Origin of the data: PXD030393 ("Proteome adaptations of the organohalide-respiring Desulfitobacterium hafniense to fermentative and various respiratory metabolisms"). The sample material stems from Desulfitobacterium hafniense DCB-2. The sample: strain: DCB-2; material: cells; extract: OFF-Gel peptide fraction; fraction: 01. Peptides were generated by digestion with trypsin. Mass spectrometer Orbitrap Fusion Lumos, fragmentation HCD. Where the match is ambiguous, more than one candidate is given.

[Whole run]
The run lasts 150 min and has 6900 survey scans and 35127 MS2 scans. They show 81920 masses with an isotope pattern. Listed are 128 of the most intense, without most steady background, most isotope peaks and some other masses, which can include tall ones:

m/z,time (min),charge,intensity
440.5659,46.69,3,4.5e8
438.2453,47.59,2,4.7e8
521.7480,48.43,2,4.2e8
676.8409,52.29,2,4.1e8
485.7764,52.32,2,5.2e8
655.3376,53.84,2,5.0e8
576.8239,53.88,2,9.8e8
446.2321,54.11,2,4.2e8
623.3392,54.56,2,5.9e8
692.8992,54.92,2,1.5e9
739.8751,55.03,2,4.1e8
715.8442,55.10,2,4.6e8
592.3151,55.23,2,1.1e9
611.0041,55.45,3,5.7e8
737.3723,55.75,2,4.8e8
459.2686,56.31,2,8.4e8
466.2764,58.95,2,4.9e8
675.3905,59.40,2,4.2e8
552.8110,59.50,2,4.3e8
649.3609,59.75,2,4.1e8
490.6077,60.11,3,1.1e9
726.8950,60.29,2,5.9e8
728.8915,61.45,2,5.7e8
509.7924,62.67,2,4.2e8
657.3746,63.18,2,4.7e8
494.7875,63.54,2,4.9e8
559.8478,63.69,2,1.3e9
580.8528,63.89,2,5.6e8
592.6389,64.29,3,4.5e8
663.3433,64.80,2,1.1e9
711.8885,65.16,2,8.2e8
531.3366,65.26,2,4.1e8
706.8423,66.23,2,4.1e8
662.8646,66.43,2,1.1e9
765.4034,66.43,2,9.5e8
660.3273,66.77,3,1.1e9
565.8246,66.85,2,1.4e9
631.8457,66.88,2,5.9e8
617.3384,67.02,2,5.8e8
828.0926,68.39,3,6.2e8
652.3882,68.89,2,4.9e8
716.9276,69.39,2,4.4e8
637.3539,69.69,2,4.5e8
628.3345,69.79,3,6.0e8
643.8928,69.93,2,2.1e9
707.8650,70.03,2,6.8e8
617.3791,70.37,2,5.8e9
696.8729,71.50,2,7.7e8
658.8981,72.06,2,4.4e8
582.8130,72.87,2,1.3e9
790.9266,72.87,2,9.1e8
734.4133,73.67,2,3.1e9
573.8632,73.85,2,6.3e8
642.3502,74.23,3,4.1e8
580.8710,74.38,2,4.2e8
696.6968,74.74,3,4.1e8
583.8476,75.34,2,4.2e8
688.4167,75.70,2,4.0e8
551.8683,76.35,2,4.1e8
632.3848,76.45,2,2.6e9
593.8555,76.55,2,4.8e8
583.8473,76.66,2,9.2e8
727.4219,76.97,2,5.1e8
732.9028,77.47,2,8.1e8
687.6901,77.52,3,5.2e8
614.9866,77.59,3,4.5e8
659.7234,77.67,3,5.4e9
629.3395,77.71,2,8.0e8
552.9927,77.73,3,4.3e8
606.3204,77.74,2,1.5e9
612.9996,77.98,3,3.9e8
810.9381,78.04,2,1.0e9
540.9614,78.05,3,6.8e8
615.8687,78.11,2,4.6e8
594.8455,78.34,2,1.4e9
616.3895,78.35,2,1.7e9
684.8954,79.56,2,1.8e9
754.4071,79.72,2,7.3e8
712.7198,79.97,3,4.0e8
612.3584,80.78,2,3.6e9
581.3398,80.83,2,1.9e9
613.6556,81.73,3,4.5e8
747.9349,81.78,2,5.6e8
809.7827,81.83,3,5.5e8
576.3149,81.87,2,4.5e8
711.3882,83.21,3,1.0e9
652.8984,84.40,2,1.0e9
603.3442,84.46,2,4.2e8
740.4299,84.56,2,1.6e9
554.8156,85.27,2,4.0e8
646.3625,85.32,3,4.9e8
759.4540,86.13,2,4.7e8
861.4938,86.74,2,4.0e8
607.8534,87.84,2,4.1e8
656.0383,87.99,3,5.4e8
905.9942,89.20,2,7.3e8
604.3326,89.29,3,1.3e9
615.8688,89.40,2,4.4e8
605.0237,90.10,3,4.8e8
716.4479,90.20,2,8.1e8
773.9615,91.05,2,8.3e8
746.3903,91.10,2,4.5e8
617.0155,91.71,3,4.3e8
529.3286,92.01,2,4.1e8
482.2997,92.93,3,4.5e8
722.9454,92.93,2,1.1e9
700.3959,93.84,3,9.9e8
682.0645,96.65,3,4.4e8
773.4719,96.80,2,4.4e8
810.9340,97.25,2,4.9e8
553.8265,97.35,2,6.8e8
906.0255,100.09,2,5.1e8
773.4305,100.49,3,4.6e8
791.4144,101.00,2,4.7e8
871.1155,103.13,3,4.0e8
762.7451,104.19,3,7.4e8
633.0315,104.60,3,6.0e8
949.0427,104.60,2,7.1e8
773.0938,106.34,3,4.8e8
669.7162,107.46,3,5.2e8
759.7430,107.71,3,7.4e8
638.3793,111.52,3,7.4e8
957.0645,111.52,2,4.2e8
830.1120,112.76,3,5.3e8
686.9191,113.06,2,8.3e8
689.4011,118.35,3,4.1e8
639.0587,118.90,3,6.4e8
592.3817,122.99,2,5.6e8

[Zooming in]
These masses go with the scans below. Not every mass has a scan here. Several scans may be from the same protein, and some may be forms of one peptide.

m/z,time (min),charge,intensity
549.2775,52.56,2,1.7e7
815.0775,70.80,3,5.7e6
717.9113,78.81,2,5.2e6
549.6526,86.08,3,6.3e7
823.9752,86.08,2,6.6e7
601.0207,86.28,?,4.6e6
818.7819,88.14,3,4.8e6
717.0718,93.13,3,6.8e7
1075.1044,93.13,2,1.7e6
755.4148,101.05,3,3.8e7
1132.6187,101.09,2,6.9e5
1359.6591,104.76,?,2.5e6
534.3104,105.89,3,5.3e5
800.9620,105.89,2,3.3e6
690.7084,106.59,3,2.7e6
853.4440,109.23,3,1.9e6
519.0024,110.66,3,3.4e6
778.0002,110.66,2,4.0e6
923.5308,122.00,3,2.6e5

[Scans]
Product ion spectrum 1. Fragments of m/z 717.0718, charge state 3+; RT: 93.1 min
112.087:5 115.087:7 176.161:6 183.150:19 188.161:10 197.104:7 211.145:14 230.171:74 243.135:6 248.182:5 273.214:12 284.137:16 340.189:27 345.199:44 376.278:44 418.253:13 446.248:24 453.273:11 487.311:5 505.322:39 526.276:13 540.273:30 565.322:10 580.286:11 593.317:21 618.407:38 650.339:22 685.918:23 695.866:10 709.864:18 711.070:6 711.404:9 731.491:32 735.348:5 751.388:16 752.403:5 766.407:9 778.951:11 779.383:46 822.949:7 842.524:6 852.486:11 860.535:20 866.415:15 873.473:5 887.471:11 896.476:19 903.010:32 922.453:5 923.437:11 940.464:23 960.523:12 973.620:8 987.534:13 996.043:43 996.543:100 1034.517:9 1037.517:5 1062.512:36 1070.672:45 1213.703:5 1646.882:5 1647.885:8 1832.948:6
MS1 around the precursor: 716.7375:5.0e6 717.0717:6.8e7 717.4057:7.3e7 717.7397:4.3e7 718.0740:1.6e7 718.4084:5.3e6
Best match: [+229.1629]-DTFGESGRPLELLEK[+229.1629]
Est. probability: 0.99
From: Transketolase central region (Dhaf_4744, B8FYY7)
Fragment annotation:
376.28,y1
505.32,y2
618.41,y3
731.49,y4
860.54,y5
973.62,y6
487.31,y6++
1070.67,y7
685.92,y10++
778.95,y12++
852.49,y13++
903.01,y14++
345.20,b1
446.25,b2
593.32,b3
650.34,b4
779.38,b5
866.42,b6
923.44,b7
540.27,b8++
709.86,b11++
766.41,b12++
822.95,b13++
887.47,b14++
842.52,y5-H2O
1062.51,b8-NH3
580.29,b9-NH3++
418.25,a2
565.32,a3
751.39,a5
711.07,prec-H2O+++
711.40,prec-NH3+++
183.15,int(PL-CO)
211.15,int(PL)
243.14,int(LE)
340.19,int(PLE)
453.27,int(PLEL)
112.09,immonium R-NH3
230.17,intact tag

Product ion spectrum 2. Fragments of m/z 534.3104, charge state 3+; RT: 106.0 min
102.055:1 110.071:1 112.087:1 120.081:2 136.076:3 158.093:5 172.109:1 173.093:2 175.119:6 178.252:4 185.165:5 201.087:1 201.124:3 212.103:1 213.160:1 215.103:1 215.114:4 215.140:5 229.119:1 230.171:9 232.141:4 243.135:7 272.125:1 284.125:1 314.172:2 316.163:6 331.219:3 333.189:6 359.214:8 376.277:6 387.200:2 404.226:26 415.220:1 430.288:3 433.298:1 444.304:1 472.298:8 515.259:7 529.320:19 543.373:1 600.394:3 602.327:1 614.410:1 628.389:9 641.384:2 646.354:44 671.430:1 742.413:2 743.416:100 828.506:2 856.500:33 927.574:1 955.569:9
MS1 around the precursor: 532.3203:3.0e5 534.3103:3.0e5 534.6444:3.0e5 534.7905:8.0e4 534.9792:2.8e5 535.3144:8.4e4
Best match: [+229.1629]-ELGVDLVIEATGR
Est. probability: 0.99
From: Glyceraldehyde-3-phosphate dehydrogenase (Dhaf_2756, B8FWG9)
Fragment annotation:
175.12,y1
232.14,y2
333.19,y3
404.23,y4
646.35,y6
359.21,b1
472.30,b2
529.32,b3
628.39,b4
743.42,b5
856.50,b6
955.57,b7
158.09,y1-NH3
215.11,y2-NH3
316.16,y3-NH3
387.20,y4-NH3
515.26,y5-H2O
331.22,a1
444.30,a2
600.39,a4
828.51,a6
927.57,a7
173.09,int(AT)
185.17,int(LV-CO)
201.09,int(EA)
201.12,int(DL-CO)
213.16,int(LV)
215.10,int(VD)
215.14,int(IE-CO)
229.12,int(DL)
243.14,int(IE)
272.13,int(GVD)
314.17,int(IEA)
415.22,int(IEAT)
102.06,immonium E
112.09,immonium R-NH3
230.17,intact tag

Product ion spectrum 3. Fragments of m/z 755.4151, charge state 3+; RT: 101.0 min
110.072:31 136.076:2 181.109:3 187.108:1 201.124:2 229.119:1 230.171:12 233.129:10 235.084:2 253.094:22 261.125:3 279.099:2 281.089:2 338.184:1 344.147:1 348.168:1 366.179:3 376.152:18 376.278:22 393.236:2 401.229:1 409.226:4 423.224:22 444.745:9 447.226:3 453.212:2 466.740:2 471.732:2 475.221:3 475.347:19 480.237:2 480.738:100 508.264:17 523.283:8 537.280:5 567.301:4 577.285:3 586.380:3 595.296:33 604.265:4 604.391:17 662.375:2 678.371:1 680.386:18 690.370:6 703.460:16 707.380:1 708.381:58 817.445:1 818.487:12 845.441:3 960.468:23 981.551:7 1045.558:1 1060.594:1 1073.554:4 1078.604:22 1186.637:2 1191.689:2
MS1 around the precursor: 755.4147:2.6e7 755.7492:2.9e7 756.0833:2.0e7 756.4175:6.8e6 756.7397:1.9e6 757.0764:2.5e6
Best match: [+229.1629]-YDSIHDILPYDVEVK[+229.1629]
Est. probability: 0.99
From: Glyceraldehyde-3-phosphate dehydrogenase (Dhaf_2756, B8FWG9)
Fragment annotation:
376.28,y1
475.35,y2
604.39,y3
703.46,y4
818.49,y5
981.55,y6
1078.60,y7
1191.69,y8
393.24,b1
508.26,b2
595.30,b3
708.38,b4
845.44,b5
423.22,b5++
960.47,b6
480.74,b6++
1073.55,b7
537.28,b7++
1186.64,b8
586.38,y3-H2O
1060.59,y7-H2O
577.29,b3-H2O
690.37,b4-H2O
471.73,b6-H2O++
567.30,a3
680.39,a4
817.45,a5
1045.56,a7
201.12,int(SI)
229.12,int(DI)
233.13,int(PY-CO)
253.09,int(HD)
261.13,int(PY)
279.10,int(YD)
338.18,int(SIH)
344.15,int(DVE)
366.18,int(IHD)
376.15,int(PYD)
453.21,int(DSIH)
475.22,int(PYDV)
604.27,int(PYDVE)
110.07,immonium H
136.08,immonium Y
230.17,intact tag

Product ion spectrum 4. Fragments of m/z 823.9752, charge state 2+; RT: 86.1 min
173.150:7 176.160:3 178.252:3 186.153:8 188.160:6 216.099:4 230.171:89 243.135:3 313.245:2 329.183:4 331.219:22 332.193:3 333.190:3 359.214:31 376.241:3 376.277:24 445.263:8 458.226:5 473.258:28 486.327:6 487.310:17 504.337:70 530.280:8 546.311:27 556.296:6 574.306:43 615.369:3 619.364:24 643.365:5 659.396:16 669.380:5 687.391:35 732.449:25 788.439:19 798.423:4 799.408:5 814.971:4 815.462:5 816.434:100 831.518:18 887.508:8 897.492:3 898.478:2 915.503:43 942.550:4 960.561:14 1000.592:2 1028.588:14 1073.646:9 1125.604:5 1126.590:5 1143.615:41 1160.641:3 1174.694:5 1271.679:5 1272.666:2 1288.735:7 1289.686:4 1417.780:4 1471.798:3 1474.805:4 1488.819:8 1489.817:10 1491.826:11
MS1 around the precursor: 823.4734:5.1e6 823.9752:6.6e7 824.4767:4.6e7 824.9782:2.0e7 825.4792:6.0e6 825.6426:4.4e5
Best match: [+229.1629]-ENTLEVLDQK[+229.1629]
Est. probability: 0.99
From: Glyceraldehyde-3-phosphate dehydrogenase (Dhaf_2756, B8FWG9)
Fragment annotation:
376.28,y1
504.34,y2
619.36,y3
732.45,y4
831.52,y5
960.56,y6
1073.65,y7
1174.69,y8
1288.74,y9
359.21,b1
473.26,b2
574.31,b3
687.39,b4
816.43,b5
915.50,b6
1028.59,b7
1143.62,b8
1271.68,b9
486.33,y2-H2O
487.31,y2-NH3
942.55,y6-H2O
556.30,b3-H2O
669.38,b4-H2O
798.42,b5-H2O
799.41,b5-NH3
897.49,b6-H2O
898.48,b6-NH3
1125.60,b8-H2O
1126.59,b8-NH3
331.22,a1
445.26,a2
546.31,a3
659.40,a4
788.44,a5
887.51,a6
1000.59,a7
814.97,prec-H2O++
815.46,prec-NH3++
216.10,int(NT)
243.14,int(LE)
329.18,int(NTL)
458.23,int(NTLE)
230.17,intact tag

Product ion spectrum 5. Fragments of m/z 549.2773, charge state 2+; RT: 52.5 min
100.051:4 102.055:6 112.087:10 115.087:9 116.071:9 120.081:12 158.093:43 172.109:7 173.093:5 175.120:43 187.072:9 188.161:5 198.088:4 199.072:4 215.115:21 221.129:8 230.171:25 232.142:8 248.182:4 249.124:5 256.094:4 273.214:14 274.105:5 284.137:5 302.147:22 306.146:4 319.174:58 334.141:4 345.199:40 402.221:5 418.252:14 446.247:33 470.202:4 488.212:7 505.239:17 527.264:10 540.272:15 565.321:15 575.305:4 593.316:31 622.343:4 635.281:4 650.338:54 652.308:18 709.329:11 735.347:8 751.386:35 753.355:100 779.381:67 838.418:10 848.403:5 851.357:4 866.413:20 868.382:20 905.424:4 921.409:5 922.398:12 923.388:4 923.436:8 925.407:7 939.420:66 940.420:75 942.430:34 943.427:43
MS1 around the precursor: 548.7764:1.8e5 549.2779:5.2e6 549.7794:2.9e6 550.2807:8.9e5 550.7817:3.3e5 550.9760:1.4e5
Against scan 1, this peptide measures about 1051.65 Da lighter. The peaks in common include that scan's b1, b2, b3, b4, b5, b6 and b7.
Best match: [+229.1629]-DTFGESGR
Est. probability: 0.99
From: Transketolase central region (Dhaf_4744, B8FYY7)
Fragment annotation:
175.12,y1
232.14,y2
319.17,y3
505.24,y5
652.31,y6
753.36,y7
345.20,b1
446.25,b2
593.32,b3
650.34,b4
779.38,b5
866.41,b6
923.44,b7
158.09,y1-NH3
215.12,y2-NH3
302.15,y3-NH3
488.21,y5-NH3
635.28,y6-NH3
735.35,y7-H2O
575.31,b3-H2O
848.40,b6-H2O
905.42,b7-H2O
418.25,a2
565.32,a3
622.34,a4
751.39,a5
838.42,a6
540.27,prec-H2O++
187.07,int(GE)
221.13,int(TF-CO)
249.12,int(TF)
256.09,int(GES-H2O)
274.11,int(GES)
306.15,int(TFG)
334.14,int(FGE)
102.06,immonium E
112.09,immonium R-NH3
120.08,immonium F
230.17,intact tag

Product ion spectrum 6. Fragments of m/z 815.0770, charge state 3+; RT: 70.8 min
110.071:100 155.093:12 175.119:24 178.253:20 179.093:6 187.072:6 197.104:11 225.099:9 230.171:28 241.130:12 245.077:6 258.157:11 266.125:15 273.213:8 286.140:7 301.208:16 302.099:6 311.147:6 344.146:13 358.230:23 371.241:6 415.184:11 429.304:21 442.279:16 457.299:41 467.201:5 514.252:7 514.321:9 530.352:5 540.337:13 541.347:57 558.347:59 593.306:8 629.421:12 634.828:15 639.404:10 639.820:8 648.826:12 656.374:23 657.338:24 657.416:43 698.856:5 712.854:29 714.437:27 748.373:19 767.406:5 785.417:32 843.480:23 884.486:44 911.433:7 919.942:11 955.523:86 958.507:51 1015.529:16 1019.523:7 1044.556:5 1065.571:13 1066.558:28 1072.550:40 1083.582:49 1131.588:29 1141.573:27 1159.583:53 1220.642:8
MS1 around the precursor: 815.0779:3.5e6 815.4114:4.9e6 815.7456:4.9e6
Best match: [+229.1629]-AGVTVGEDGGSHQAVEDVAIM[+15.9949]R
Est. probability: 0.99
From: Transketolase central region (Dhaf_4744, B8FYY7)
Fragment annotation:
175.12,y1
1019.52,y9
301.21,b1
358.23,b2
457.30,b3
558.35,b4
657.42,b5
714.44,b6
843.48,b7
958.51,b8
1015.53,b9
1072.55,b10
1159.58,b11
648.83,b12++
712.85,b13++
748.37,b14++
919.94,b17++
258.16,y2-CH4SO
371.24,y3-CH4SO
442.28,y4-CH4SO
541.35,y5-CH4SO
656.37,y6-CH4SO
785.42,y7-CH4SO
884.49,y8-CH4SO
955.52,y9-CH4SO
1083.58,y10-CH4SO
1220.64,y11-CH4SO
540.34,b4-H2O
639.40,b5-H2O
1141.57,b11-H2O
639.82,b12-H2O++
911.43,b17-NH3++
273.21,a1
429.30,a3
530.35,a4
629.42,a5
1044.56,a10
1131.59,a11
187.07,int(GE)
197.10,int(SH-CO)
225.10,int(SH)
245.08,int(ED)
266.13,int(HQ)
286.14,int(VGE)
302.10,int(GED)
344.15,int(VED)
415.18,int(AVED)
110.07,immonium H
230.17,intact tag

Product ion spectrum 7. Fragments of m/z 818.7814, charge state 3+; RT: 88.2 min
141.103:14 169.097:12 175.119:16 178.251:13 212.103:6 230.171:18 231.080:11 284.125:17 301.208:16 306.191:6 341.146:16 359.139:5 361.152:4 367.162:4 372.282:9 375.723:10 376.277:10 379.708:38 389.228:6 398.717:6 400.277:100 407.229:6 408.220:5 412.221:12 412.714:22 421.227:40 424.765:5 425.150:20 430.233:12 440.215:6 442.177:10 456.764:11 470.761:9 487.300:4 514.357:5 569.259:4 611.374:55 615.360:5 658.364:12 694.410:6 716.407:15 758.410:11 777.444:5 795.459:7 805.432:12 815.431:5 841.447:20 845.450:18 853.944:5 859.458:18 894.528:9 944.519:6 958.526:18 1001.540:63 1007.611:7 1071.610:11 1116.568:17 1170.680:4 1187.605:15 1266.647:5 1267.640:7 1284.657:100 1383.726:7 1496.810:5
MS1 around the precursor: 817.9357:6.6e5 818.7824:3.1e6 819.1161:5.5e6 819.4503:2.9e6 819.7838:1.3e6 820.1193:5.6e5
Best match: [+229.1629]-AVPNM[+15.9949]TVLVPADGVETQQAIR
Est. probability: 0.99
From: Transketolase central region (Dhaf_4744, B8FYY7)
Fragment annotation:
175.12,y1
487.30,y4
615.36,y5
716.41,y6
845.45,y7
944.52,y8
1001.54,y9
1116.57,y10
1187.61,y11
1284.66,y12
1383.73,y13
1496.81,y14
301.21,b1
400.28,b2
611.37,b4
758.41,b5
859.46,b6
958.53,b7
1071.61,b8
1170.68,b9
1266.65,y12-H2O
1267.64,y12-NH3
694.41,b5-CH4SO
795.46,b6-CH4SO
841.45,b6-H2O
894.53,b7-CH4SO
1007.61,b8-CH4SO
372.28,a2
141.10,int(PA-CO)
169.10,int(PA)
212.10,int(PN)
284.13,int(PAD)
341.15,int(PADG)
359.14,int(PNM[+15.9949])
440.22,int(PADGV)
569.26,int(PADGVE)
230.17,intact tag

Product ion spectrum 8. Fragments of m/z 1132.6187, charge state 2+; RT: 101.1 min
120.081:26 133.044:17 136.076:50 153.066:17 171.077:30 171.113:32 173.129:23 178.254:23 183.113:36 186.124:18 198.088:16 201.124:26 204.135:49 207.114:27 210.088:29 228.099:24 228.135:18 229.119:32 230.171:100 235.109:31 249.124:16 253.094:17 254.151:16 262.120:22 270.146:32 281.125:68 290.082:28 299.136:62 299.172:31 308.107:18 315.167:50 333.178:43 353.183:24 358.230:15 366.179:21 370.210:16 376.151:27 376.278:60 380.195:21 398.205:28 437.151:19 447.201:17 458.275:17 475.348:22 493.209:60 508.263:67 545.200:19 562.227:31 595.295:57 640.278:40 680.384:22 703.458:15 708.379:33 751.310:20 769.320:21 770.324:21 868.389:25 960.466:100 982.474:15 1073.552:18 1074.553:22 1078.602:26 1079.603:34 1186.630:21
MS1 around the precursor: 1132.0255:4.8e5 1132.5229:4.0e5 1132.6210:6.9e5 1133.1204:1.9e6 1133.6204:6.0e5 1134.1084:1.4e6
The same neutral mass as scan 3, in a different charge state and at about the same time. Recurring here: that scan's b4, b6, b7, b8, y1, y2, y4 and y7.
Best match: [+229.1629]-YDSIHDILPYDVEVK[+229.1629]
Est. probability: 0.99
From: Glyceraldehyde-3-phosphate dehydrogenase (Dhaf_2756, B8FWG9)
Fragment annotation:
376.28,y1
475.35,y2
703.46,y4
1078.60,y7
508.26,b2
595.30,b3
708.38,b4
960.47,b6
1073.55,b7
1186.63,b8
680.38,a4
366.18,int(IHD)
376.15,int(PYD)
136.08,immonium Y
230.17,intact tag
1074.55,b7 isotope
1079.60,y7 isotope

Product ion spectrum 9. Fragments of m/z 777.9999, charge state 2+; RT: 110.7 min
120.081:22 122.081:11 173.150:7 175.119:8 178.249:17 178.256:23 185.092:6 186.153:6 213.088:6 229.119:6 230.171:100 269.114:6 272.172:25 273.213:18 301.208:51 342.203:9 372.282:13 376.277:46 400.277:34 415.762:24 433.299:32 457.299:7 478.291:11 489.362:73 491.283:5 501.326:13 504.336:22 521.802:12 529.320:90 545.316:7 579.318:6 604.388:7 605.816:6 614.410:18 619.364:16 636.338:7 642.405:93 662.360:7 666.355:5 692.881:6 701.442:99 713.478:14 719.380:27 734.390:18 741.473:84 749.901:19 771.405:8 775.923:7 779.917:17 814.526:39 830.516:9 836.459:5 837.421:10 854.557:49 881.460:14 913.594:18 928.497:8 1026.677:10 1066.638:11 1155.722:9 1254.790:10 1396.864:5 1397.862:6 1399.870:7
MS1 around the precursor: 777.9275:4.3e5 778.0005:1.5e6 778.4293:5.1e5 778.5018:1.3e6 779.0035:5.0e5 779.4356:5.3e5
Best match: [+229.1629]-AVELVLPDLK[+229.1629]
Est. probability: 0.99
From: Glyceraldehyde-3-phosphate dehydrogenase (Dhaf_2756, B8FWG9)
Fragment annotation:
376.28,y1
489.36,y2
604.39,y3
701.44,y4
814.53,y5
913.59,y6
457.30,y6++
1026.68,y7
1155.72,y8
1254.79,y9
301.21,b1
400.28,b2
529.32,b3
642.41,b4
741.47,b5
854.56,b6
1066.64,b8
273.21,a1
372.28,a2
501.33,a3
614.41,a4
713.48,a5
185.09,int(PD-CO)
213.09,int(PD)
229.12,int(VE)
342.20,int(VEL)
230.17,intact tag

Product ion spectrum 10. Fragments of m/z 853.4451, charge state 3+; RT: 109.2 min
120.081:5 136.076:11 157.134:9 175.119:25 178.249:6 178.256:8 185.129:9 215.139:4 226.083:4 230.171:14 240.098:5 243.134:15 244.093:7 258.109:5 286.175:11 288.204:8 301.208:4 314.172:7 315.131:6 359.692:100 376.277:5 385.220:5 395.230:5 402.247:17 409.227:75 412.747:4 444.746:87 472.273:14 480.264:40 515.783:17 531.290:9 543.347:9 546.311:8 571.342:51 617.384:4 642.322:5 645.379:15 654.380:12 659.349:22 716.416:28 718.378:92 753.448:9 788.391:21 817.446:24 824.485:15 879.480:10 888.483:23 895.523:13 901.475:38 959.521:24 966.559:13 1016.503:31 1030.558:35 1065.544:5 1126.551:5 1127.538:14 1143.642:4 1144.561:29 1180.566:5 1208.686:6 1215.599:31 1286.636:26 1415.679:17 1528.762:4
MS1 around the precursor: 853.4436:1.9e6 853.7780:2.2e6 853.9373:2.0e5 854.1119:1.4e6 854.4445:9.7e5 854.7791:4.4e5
Best match: [+229.1629]-ANGVM[+15.9949]VAAALEAAQDLEQENIR
Est. probability: 0.99
From: Transketolase central region (Dhaf_4744, B8FYY7)
Fragment annotation:
175.12,y1
288.20,y2
402.25,y3
531.29,y4
659.35,y5
788.39,y6
901.48,y7
1016.50,y8
1144.56,y9
1215.60,y10
1286.64,y11
1415.68,y12
1528.76,y13
301.21,b1
472.27,b3
571.34,b4
718.38,b5
817.45,b6
888.48,b7
959.52,b8
1030.56,b9
1143.64,b10
385.22,y3-NH3
642.32,y5-NH3
1126.55,y9-H2O
1127.54,y9-NH3
654.38,b5-CH4SO
753.45,b6-CH4SO
824.49,b7-CH4SO
895.52,b8-CH4SO
966.56,b9-CH4SO
1208.69,b11-CH4SO
543.35,a4
157.13,int(AL-CO)
185.13,int(AL)
215.14,int(LE-CO)
240.10,int(EQ-H2O)
243.13,int(LE)
244.09,int(QD)
258.11,int(EQ)
314.17,int(ALE)
315.13,int(AQD)
230.17,intact tag

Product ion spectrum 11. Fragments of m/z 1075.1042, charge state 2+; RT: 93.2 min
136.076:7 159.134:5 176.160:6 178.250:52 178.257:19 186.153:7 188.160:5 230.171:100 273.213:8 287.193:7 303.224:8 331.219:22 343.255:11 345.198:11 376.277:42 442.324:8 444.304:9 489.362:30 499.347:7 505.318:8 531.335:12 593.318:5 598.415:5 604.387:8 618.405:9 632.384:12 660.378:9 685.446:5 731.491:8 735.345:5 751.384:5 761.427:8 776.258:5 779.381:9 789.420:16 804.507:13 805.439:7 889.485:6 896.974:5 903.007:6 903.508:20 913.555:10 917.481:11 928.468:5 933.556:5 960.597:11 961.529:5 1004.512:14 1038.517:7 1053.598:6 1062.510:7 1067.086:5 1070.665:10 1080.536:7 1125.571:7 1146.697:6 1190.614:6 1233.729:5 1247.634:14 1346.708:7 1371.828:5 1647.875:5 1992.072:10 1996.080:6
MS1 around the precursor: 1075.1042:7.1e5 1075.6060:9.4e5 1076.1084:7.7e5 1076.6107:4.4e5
The same neutral mass as scan 1, at another charge and at about the same time. Recurring here: that scan's b3, b5, y1, y2, y3, y4, y7 and y14++.
Best match: [+229.1629]-DTFGESGRPLELLEK[+229.1629]
Est. probability: 0.99
From: Transketolase central region (Dhaf_4744, B8FYY7)
Fragment annotation:
376.28,y1
505.32,y2
618.41,y3
731.49,y4
1070.67,y7
903.01,y14++
345.20,b1
593.32,b3
779.38,b5
1062.51,b8-NH3
751.38,a5
230.17,intact tag

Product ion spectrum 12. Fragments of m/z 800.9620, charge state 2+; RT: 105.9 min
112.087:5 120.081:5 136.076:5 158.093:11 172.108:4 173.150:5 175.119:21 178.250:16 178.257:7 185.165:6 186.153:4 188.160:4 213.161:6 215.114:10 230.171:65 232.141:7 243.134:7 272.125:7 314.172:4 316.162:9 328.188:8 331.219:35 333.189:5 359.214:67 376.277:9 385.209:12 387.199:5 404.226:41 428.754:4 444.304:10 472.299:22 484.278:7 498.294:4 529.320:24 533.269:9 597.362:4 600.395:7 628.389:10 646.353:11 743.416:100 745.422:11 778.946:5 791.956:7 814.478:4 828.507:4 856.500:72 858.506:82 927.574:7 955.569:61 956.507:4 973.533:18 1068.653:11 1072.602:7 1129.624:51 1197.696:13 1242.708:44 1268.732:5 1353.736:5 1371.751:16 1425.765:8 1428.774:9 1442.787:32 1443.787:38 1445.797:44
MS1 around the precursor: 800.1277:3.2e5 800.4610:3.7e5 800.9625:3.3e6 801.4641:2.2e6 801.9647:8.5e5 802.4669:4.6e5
Same neutral mass as scan 2, at another charge and at about the same time. Shared peaks include scan 2's b5, b6, b7, y1, y2, y3, y4 and y6.
Best match: [+229.1629]-ELGVDLVIEATGR
Est. probability: 0.99
From: Glyceraldehyde-3-phosphate dehydrogenase (Dhaf_2756, B8FWG9)
Fragment annotation:
175.12,y1
232.14,y2
333.19,y3
404.23,y4
533.27,y5
646.35,y6
745.42,y7
858.51,y8
973.53,y9
1072.60,y10
1129.62,y11
1242.71,y12
359.21,b1
472.30,b2
529.32,b3
628.39,b4
743.42,b5
856.50,b6
955.57,b7
1068.65,b8
1197.70,b9
1268.73,b10
158.09,y1-NH3
215.11,y2-NH3
316.16,y3-NH3
387.20,y4-NH3
956.51,y9-NH3
331.22,a1
444.30,a2
600.40,a4
828.51,a6
927.57,a7
791.96,prec-H2O++
185.17,int(LV-CO)
213.16,int(LV)
243.13,int(IE)
272.13,int(GVD)
314.17,int(IEA)
328.19,int(VDL)
385.21,int(LGVD)
112.09,immonium R-NH3
230.17,intact tag

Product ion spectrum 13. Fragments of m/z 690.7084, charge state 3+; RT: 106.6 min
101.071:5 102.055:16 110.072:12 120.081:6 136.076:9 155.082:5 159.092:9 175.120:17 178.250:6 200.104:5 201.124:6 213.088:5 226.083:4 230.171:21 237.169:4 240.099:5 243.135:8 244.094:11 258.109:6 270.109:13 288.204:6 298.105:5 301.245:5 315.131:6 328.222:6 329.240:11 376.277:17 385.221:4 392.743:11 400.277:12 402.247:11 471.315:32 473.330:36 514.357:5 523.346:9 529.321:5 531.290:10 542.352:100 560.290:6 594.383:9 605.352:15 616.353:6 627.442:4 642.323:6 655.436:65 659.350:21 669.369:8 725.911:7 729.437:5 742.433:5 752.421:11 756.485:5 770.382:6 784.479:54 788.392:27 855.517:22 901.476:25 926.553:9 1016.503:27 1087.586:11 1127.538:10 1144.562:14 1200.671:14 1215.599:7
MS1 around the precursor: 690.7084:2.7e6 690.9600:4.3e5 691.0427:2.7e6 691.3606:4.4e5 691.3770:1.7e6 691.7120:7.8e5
Relative to scan 10, the neutral mass is about 488.21 Da lighter. Shared peaks include that scan's y3, y4, y5, y6, y7, y8, y9 and y10. Moved by the same mass: that scan's b6 to 329.24 (b1 here), b7 to 400.28 (b2 here), b8 to 471.32 (b3 here), b9 to 542.35 (b4 here), b10 to 655.44 (b5 here).
Best match: [+229.1629]-VAAALEAAQDLEQENIR
Est. probability: 0.99
From: Transketolase central region (Dhaf_4744, B8FYY7)
Fragment annotation:
175.12,y1
288.20,y2
402.25,y3
531.29,y4
659.35,y5
788.39,y6
901.48,y7
1016.50,y8
1144.56,y9
1215.60,y10
329.24,b1
400.28,b2
471.32,b3
542.35,b4
655.44,b5
784.48,b6
855.52,b7
926.55,b8
385.22,y3-NH3
642.32,y5-NH3
770.38,y6-H2O
1127.54,y9-NH3
301.25,a1
514.36,a4
627.44,a5
756.49,a6
200.10,int(AQ)
240.10,int(EQ-H2O)
243.14,int(LE)
244.09,int(QD)
258.11,int(EQ)
315.13,int(AQD)
101.07,immonium Q
102.06,immonium E
230.17,intact tag

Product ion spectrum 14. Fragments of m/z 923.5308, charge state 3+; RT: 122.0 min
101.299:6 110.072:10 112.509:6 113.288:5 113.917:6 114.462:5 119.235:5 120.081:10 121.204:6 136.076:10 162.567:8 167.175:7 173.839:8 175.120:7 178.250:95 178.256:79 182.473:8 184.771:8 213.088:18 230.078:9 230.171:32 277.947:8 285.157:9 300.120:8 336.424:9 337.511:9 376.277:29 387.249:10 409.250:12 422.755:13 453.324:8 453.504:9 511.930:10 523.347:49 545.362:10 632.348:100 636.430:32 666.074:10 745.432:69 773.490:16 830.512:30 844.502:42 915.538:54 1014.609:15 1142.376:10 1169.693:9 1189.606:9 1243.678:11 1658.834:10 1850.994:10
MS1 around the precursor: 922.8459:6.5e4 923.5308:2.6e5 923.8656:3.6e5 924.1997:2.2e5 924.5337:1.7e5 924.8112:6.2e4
Best match: [+229.1629]-SSLDIVAVNDLGSPDLLGHLFK[+229.1629]
Est. probability: 0.99
From: Glyceraldehyde-3-phosphate dehydrogenase (Dhaf_2756, B8FWG9)
Fragment annotation:
376.28,y1
523.35,y2
636.43,y3
773.49,y4
387.25,y4++
830.51,y5
632.35,b4
745.43,b5
844.50,b6
915.54,b7
1014.61,b8
1243.68,b10
213.09,int(PD)
230.08,int(ND)
285.16,int(AVN)
300.12,int(SPD)
110.07,immonium H
120.08,immonium F
230.17,intact tag

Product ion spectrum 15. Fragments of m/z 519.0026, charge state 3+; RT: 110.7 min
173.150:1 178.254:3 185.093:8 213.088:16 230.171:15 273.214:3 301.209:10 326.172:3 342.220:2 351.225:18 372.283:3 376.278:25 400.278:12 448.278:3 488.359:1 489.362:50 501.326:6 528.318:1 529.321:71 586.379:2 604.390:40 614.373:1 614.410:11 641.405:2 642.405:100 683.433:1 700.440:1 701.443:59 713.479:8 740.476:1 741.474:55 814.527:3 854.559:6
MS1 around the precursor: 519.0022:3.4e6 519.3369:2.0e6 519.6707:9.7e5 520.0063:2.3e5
The same neutral mass as scan 9, at another charge and at about the same time. The peaks in common include that scan's b4, b5, b6, y1, y2, y3, y4 and y5.
Best match: [+229.1629]-AVELVLPDLK[+229.1629]
Est. probability: 0.99
From: Glyceraldehyde-3-phosphate dehydrogenase (Dhaf_2756, B8FWG9)
Fragment annotation:
376.28,y1
489.36,y2
604.39,y3
701.44,y4
351.23,y4++
814.53,y5
301.21,b1
400.28,b2
529.32,b3
642.41,b4
741.47,b5
854.56,b6
586.38,y3-H2O
683.43,y4-H2O
342.22,y4-H2O++
273.21,a1
372.28,a2
501.33,a3
614.41,a4
713.48,a5
185.09,int(PD-CO)
213.09,int(PD)
326.17,int(LPD)
230.17,intact tag

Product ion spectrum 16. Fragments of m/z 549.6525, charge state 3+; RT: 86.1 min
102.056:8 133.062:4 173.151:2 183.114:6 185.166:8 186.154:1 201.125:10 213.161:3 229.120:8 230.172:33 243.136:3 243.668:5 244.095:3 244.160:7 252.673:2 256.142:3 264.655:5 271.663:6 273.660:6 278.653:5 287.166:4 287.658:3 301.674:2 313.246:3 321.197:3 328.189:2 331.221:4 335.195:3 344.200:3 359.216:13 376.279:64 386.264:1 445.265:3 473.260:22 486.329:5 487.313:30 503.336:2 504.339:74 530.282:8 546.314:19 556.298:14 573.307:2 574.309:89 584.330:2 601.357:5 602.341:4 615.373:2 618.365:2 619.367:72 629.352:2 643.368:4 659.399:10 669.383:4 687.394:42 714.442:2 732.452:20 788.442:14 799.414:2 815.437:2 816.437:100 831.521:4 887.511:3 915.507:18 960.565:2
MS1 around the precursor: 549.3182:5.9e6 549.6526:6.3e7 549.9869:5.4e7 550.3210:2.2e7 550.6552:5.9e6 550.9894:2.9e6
The same neutral mass as scan 4, in a different charge state and at about the same time. The peaks in common include that scan's b5, b6, y1, y2, y3, y4, y5 and y6.
Best match: [+229.1629]-ENTLEVLDQK[+229.1629]
Est. probability: 0.99
From: Glyceraldehyde-3-phosphate dehydrogenase (Dhaf_2756, B8FWG9)
Fragment annotation:
376.28,y1
504.34,y2
252.67,y2++
619.37,y3
732.45,y4
831.52,y5
960.57,y6
359.22,b1
473.26,b2
574.31,b3
687.39,b4
816.44,b5
915.51,b6
486.33,y2-H2O
487.31,y2-NH3
244.16,y2-NH3++
601.36,y3-H2O
602.34,y3-NH3
301.67,y3-NH3++
714.44,y4-H2O
556.30,b3-H2O
669.38,b4-H2O
799.41,b5-NH3
331.22,a1
445.27,a2
546.31,a3
659.40,a4
788.44,a5
887.51,a6
185.17,int(VL-CO)
201.13,int(EV-CO)
213.16,int(VL)
229.12,int(EV)
243.14,int(LE)
244.10,int(DQ)
328.19,int(VLD)
102.06,immonium E
230.17,intact tag

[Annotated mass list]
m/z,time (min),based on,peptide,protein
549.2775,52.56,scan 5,[+229.1629]-DTFGESGR,Transketolase central region (B8FYY7)
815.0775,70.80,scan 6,[+229.1629]-AGVTVGEDGGSHQAVEDVAIM[+15.9949]R,Transketolase central region (B8FYY7)
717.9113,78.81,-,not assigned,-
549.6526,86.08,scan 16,[+229.1629]-ENTLEVLDQK[+229.1629],Glyceraldehyde-3-phosphate dehydrogenase (B8FWG9)
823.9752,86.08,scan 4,[+229.1629]-ENTLEVLDQK[+229.1629],Glyceraldehyde-3-phosphate dehydrogenase (B8FWG9)
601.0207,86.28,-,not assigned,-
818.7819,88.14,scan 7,[+229.1629]-AVPNM[+15.9949]TVLVPADGVETQQAIR,Transketolase central region (B8FYY7)
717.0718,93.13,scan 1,[+229.1629]-DTFGESGRPLELLEK[+229.1629],Transketolase central region (B8FYY7)
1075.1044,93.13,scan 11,[+229.1629]-DTFGESGRPLELLEK[+229.1629],Transketolase central region (B8FYY7)
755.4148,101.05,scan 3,[+229.1629]-YDSIHDILPYDVEVK[+229.1629],Glyceraldehyde-3-phosphate dehydrogenase (B8FWG9)
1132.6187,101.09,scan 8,[+229.1629]-YDSIHDILPYDVEVK[+229.1629],Glyceraldehyde-3-phosphate dehydrogenase (B8FWG9)
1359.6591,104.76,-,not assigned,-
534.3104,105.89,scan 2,[+229.1629]-ELGVDLVIEATGR,Glyceraldehyde-3-phosphate dehydrogenase (B8FWG9)
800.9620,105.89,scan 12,[+229.1629]-ELGVDLVIEATGR,Glyceraldehyde-3-phosphate dehydrogenase (B8FWG9)
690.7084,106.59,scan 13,[+229.1629]-VAAALEAAQDLEQENIR,Transketolase central region (B8FYY7)
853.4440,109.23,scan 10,[+229.1629]-ANGVM[+15.9949]VAAALEAAQDLEQENIR,Transketolase central region (B8FYY7)
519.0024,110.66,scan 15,[+229.1629]-AVELVLPDLK[+229.1629],Glyceraldehyde-3-phosphate dehydrogenase (B8FWG9)
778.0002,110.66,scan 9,[+229.1629]-AVELVLPDLK[+229.1629],Glyceraldehyde-3-phosphate dehydrogenase (B8FWG9)
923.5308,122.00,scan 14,[+229.1629]-SSLDIVAVNDLGSPDLLGHLFK[+229.1629],Glyceraldehyde-3-phosphate dehydrogenase (B8FWG9)

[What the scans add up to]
- Scans 1, 5, 6, 7, 10, 11 and 13: 6 peptides of Transketolase central region (Dhaf_4744, B8FYY7). These scans cover residues 107-149, 195-216 and 278-292 of its 311 residues.
- Scans 2, 3, 4, 8, 9, 12, 14, 15 and 16: 5 peptides of Glyceraldehyde-3-phosphate dehydrogenase (Dhaf_2756, B8FWG9). These scans cover residues 26-72, 88-100 and 216-225 of its 336 residues.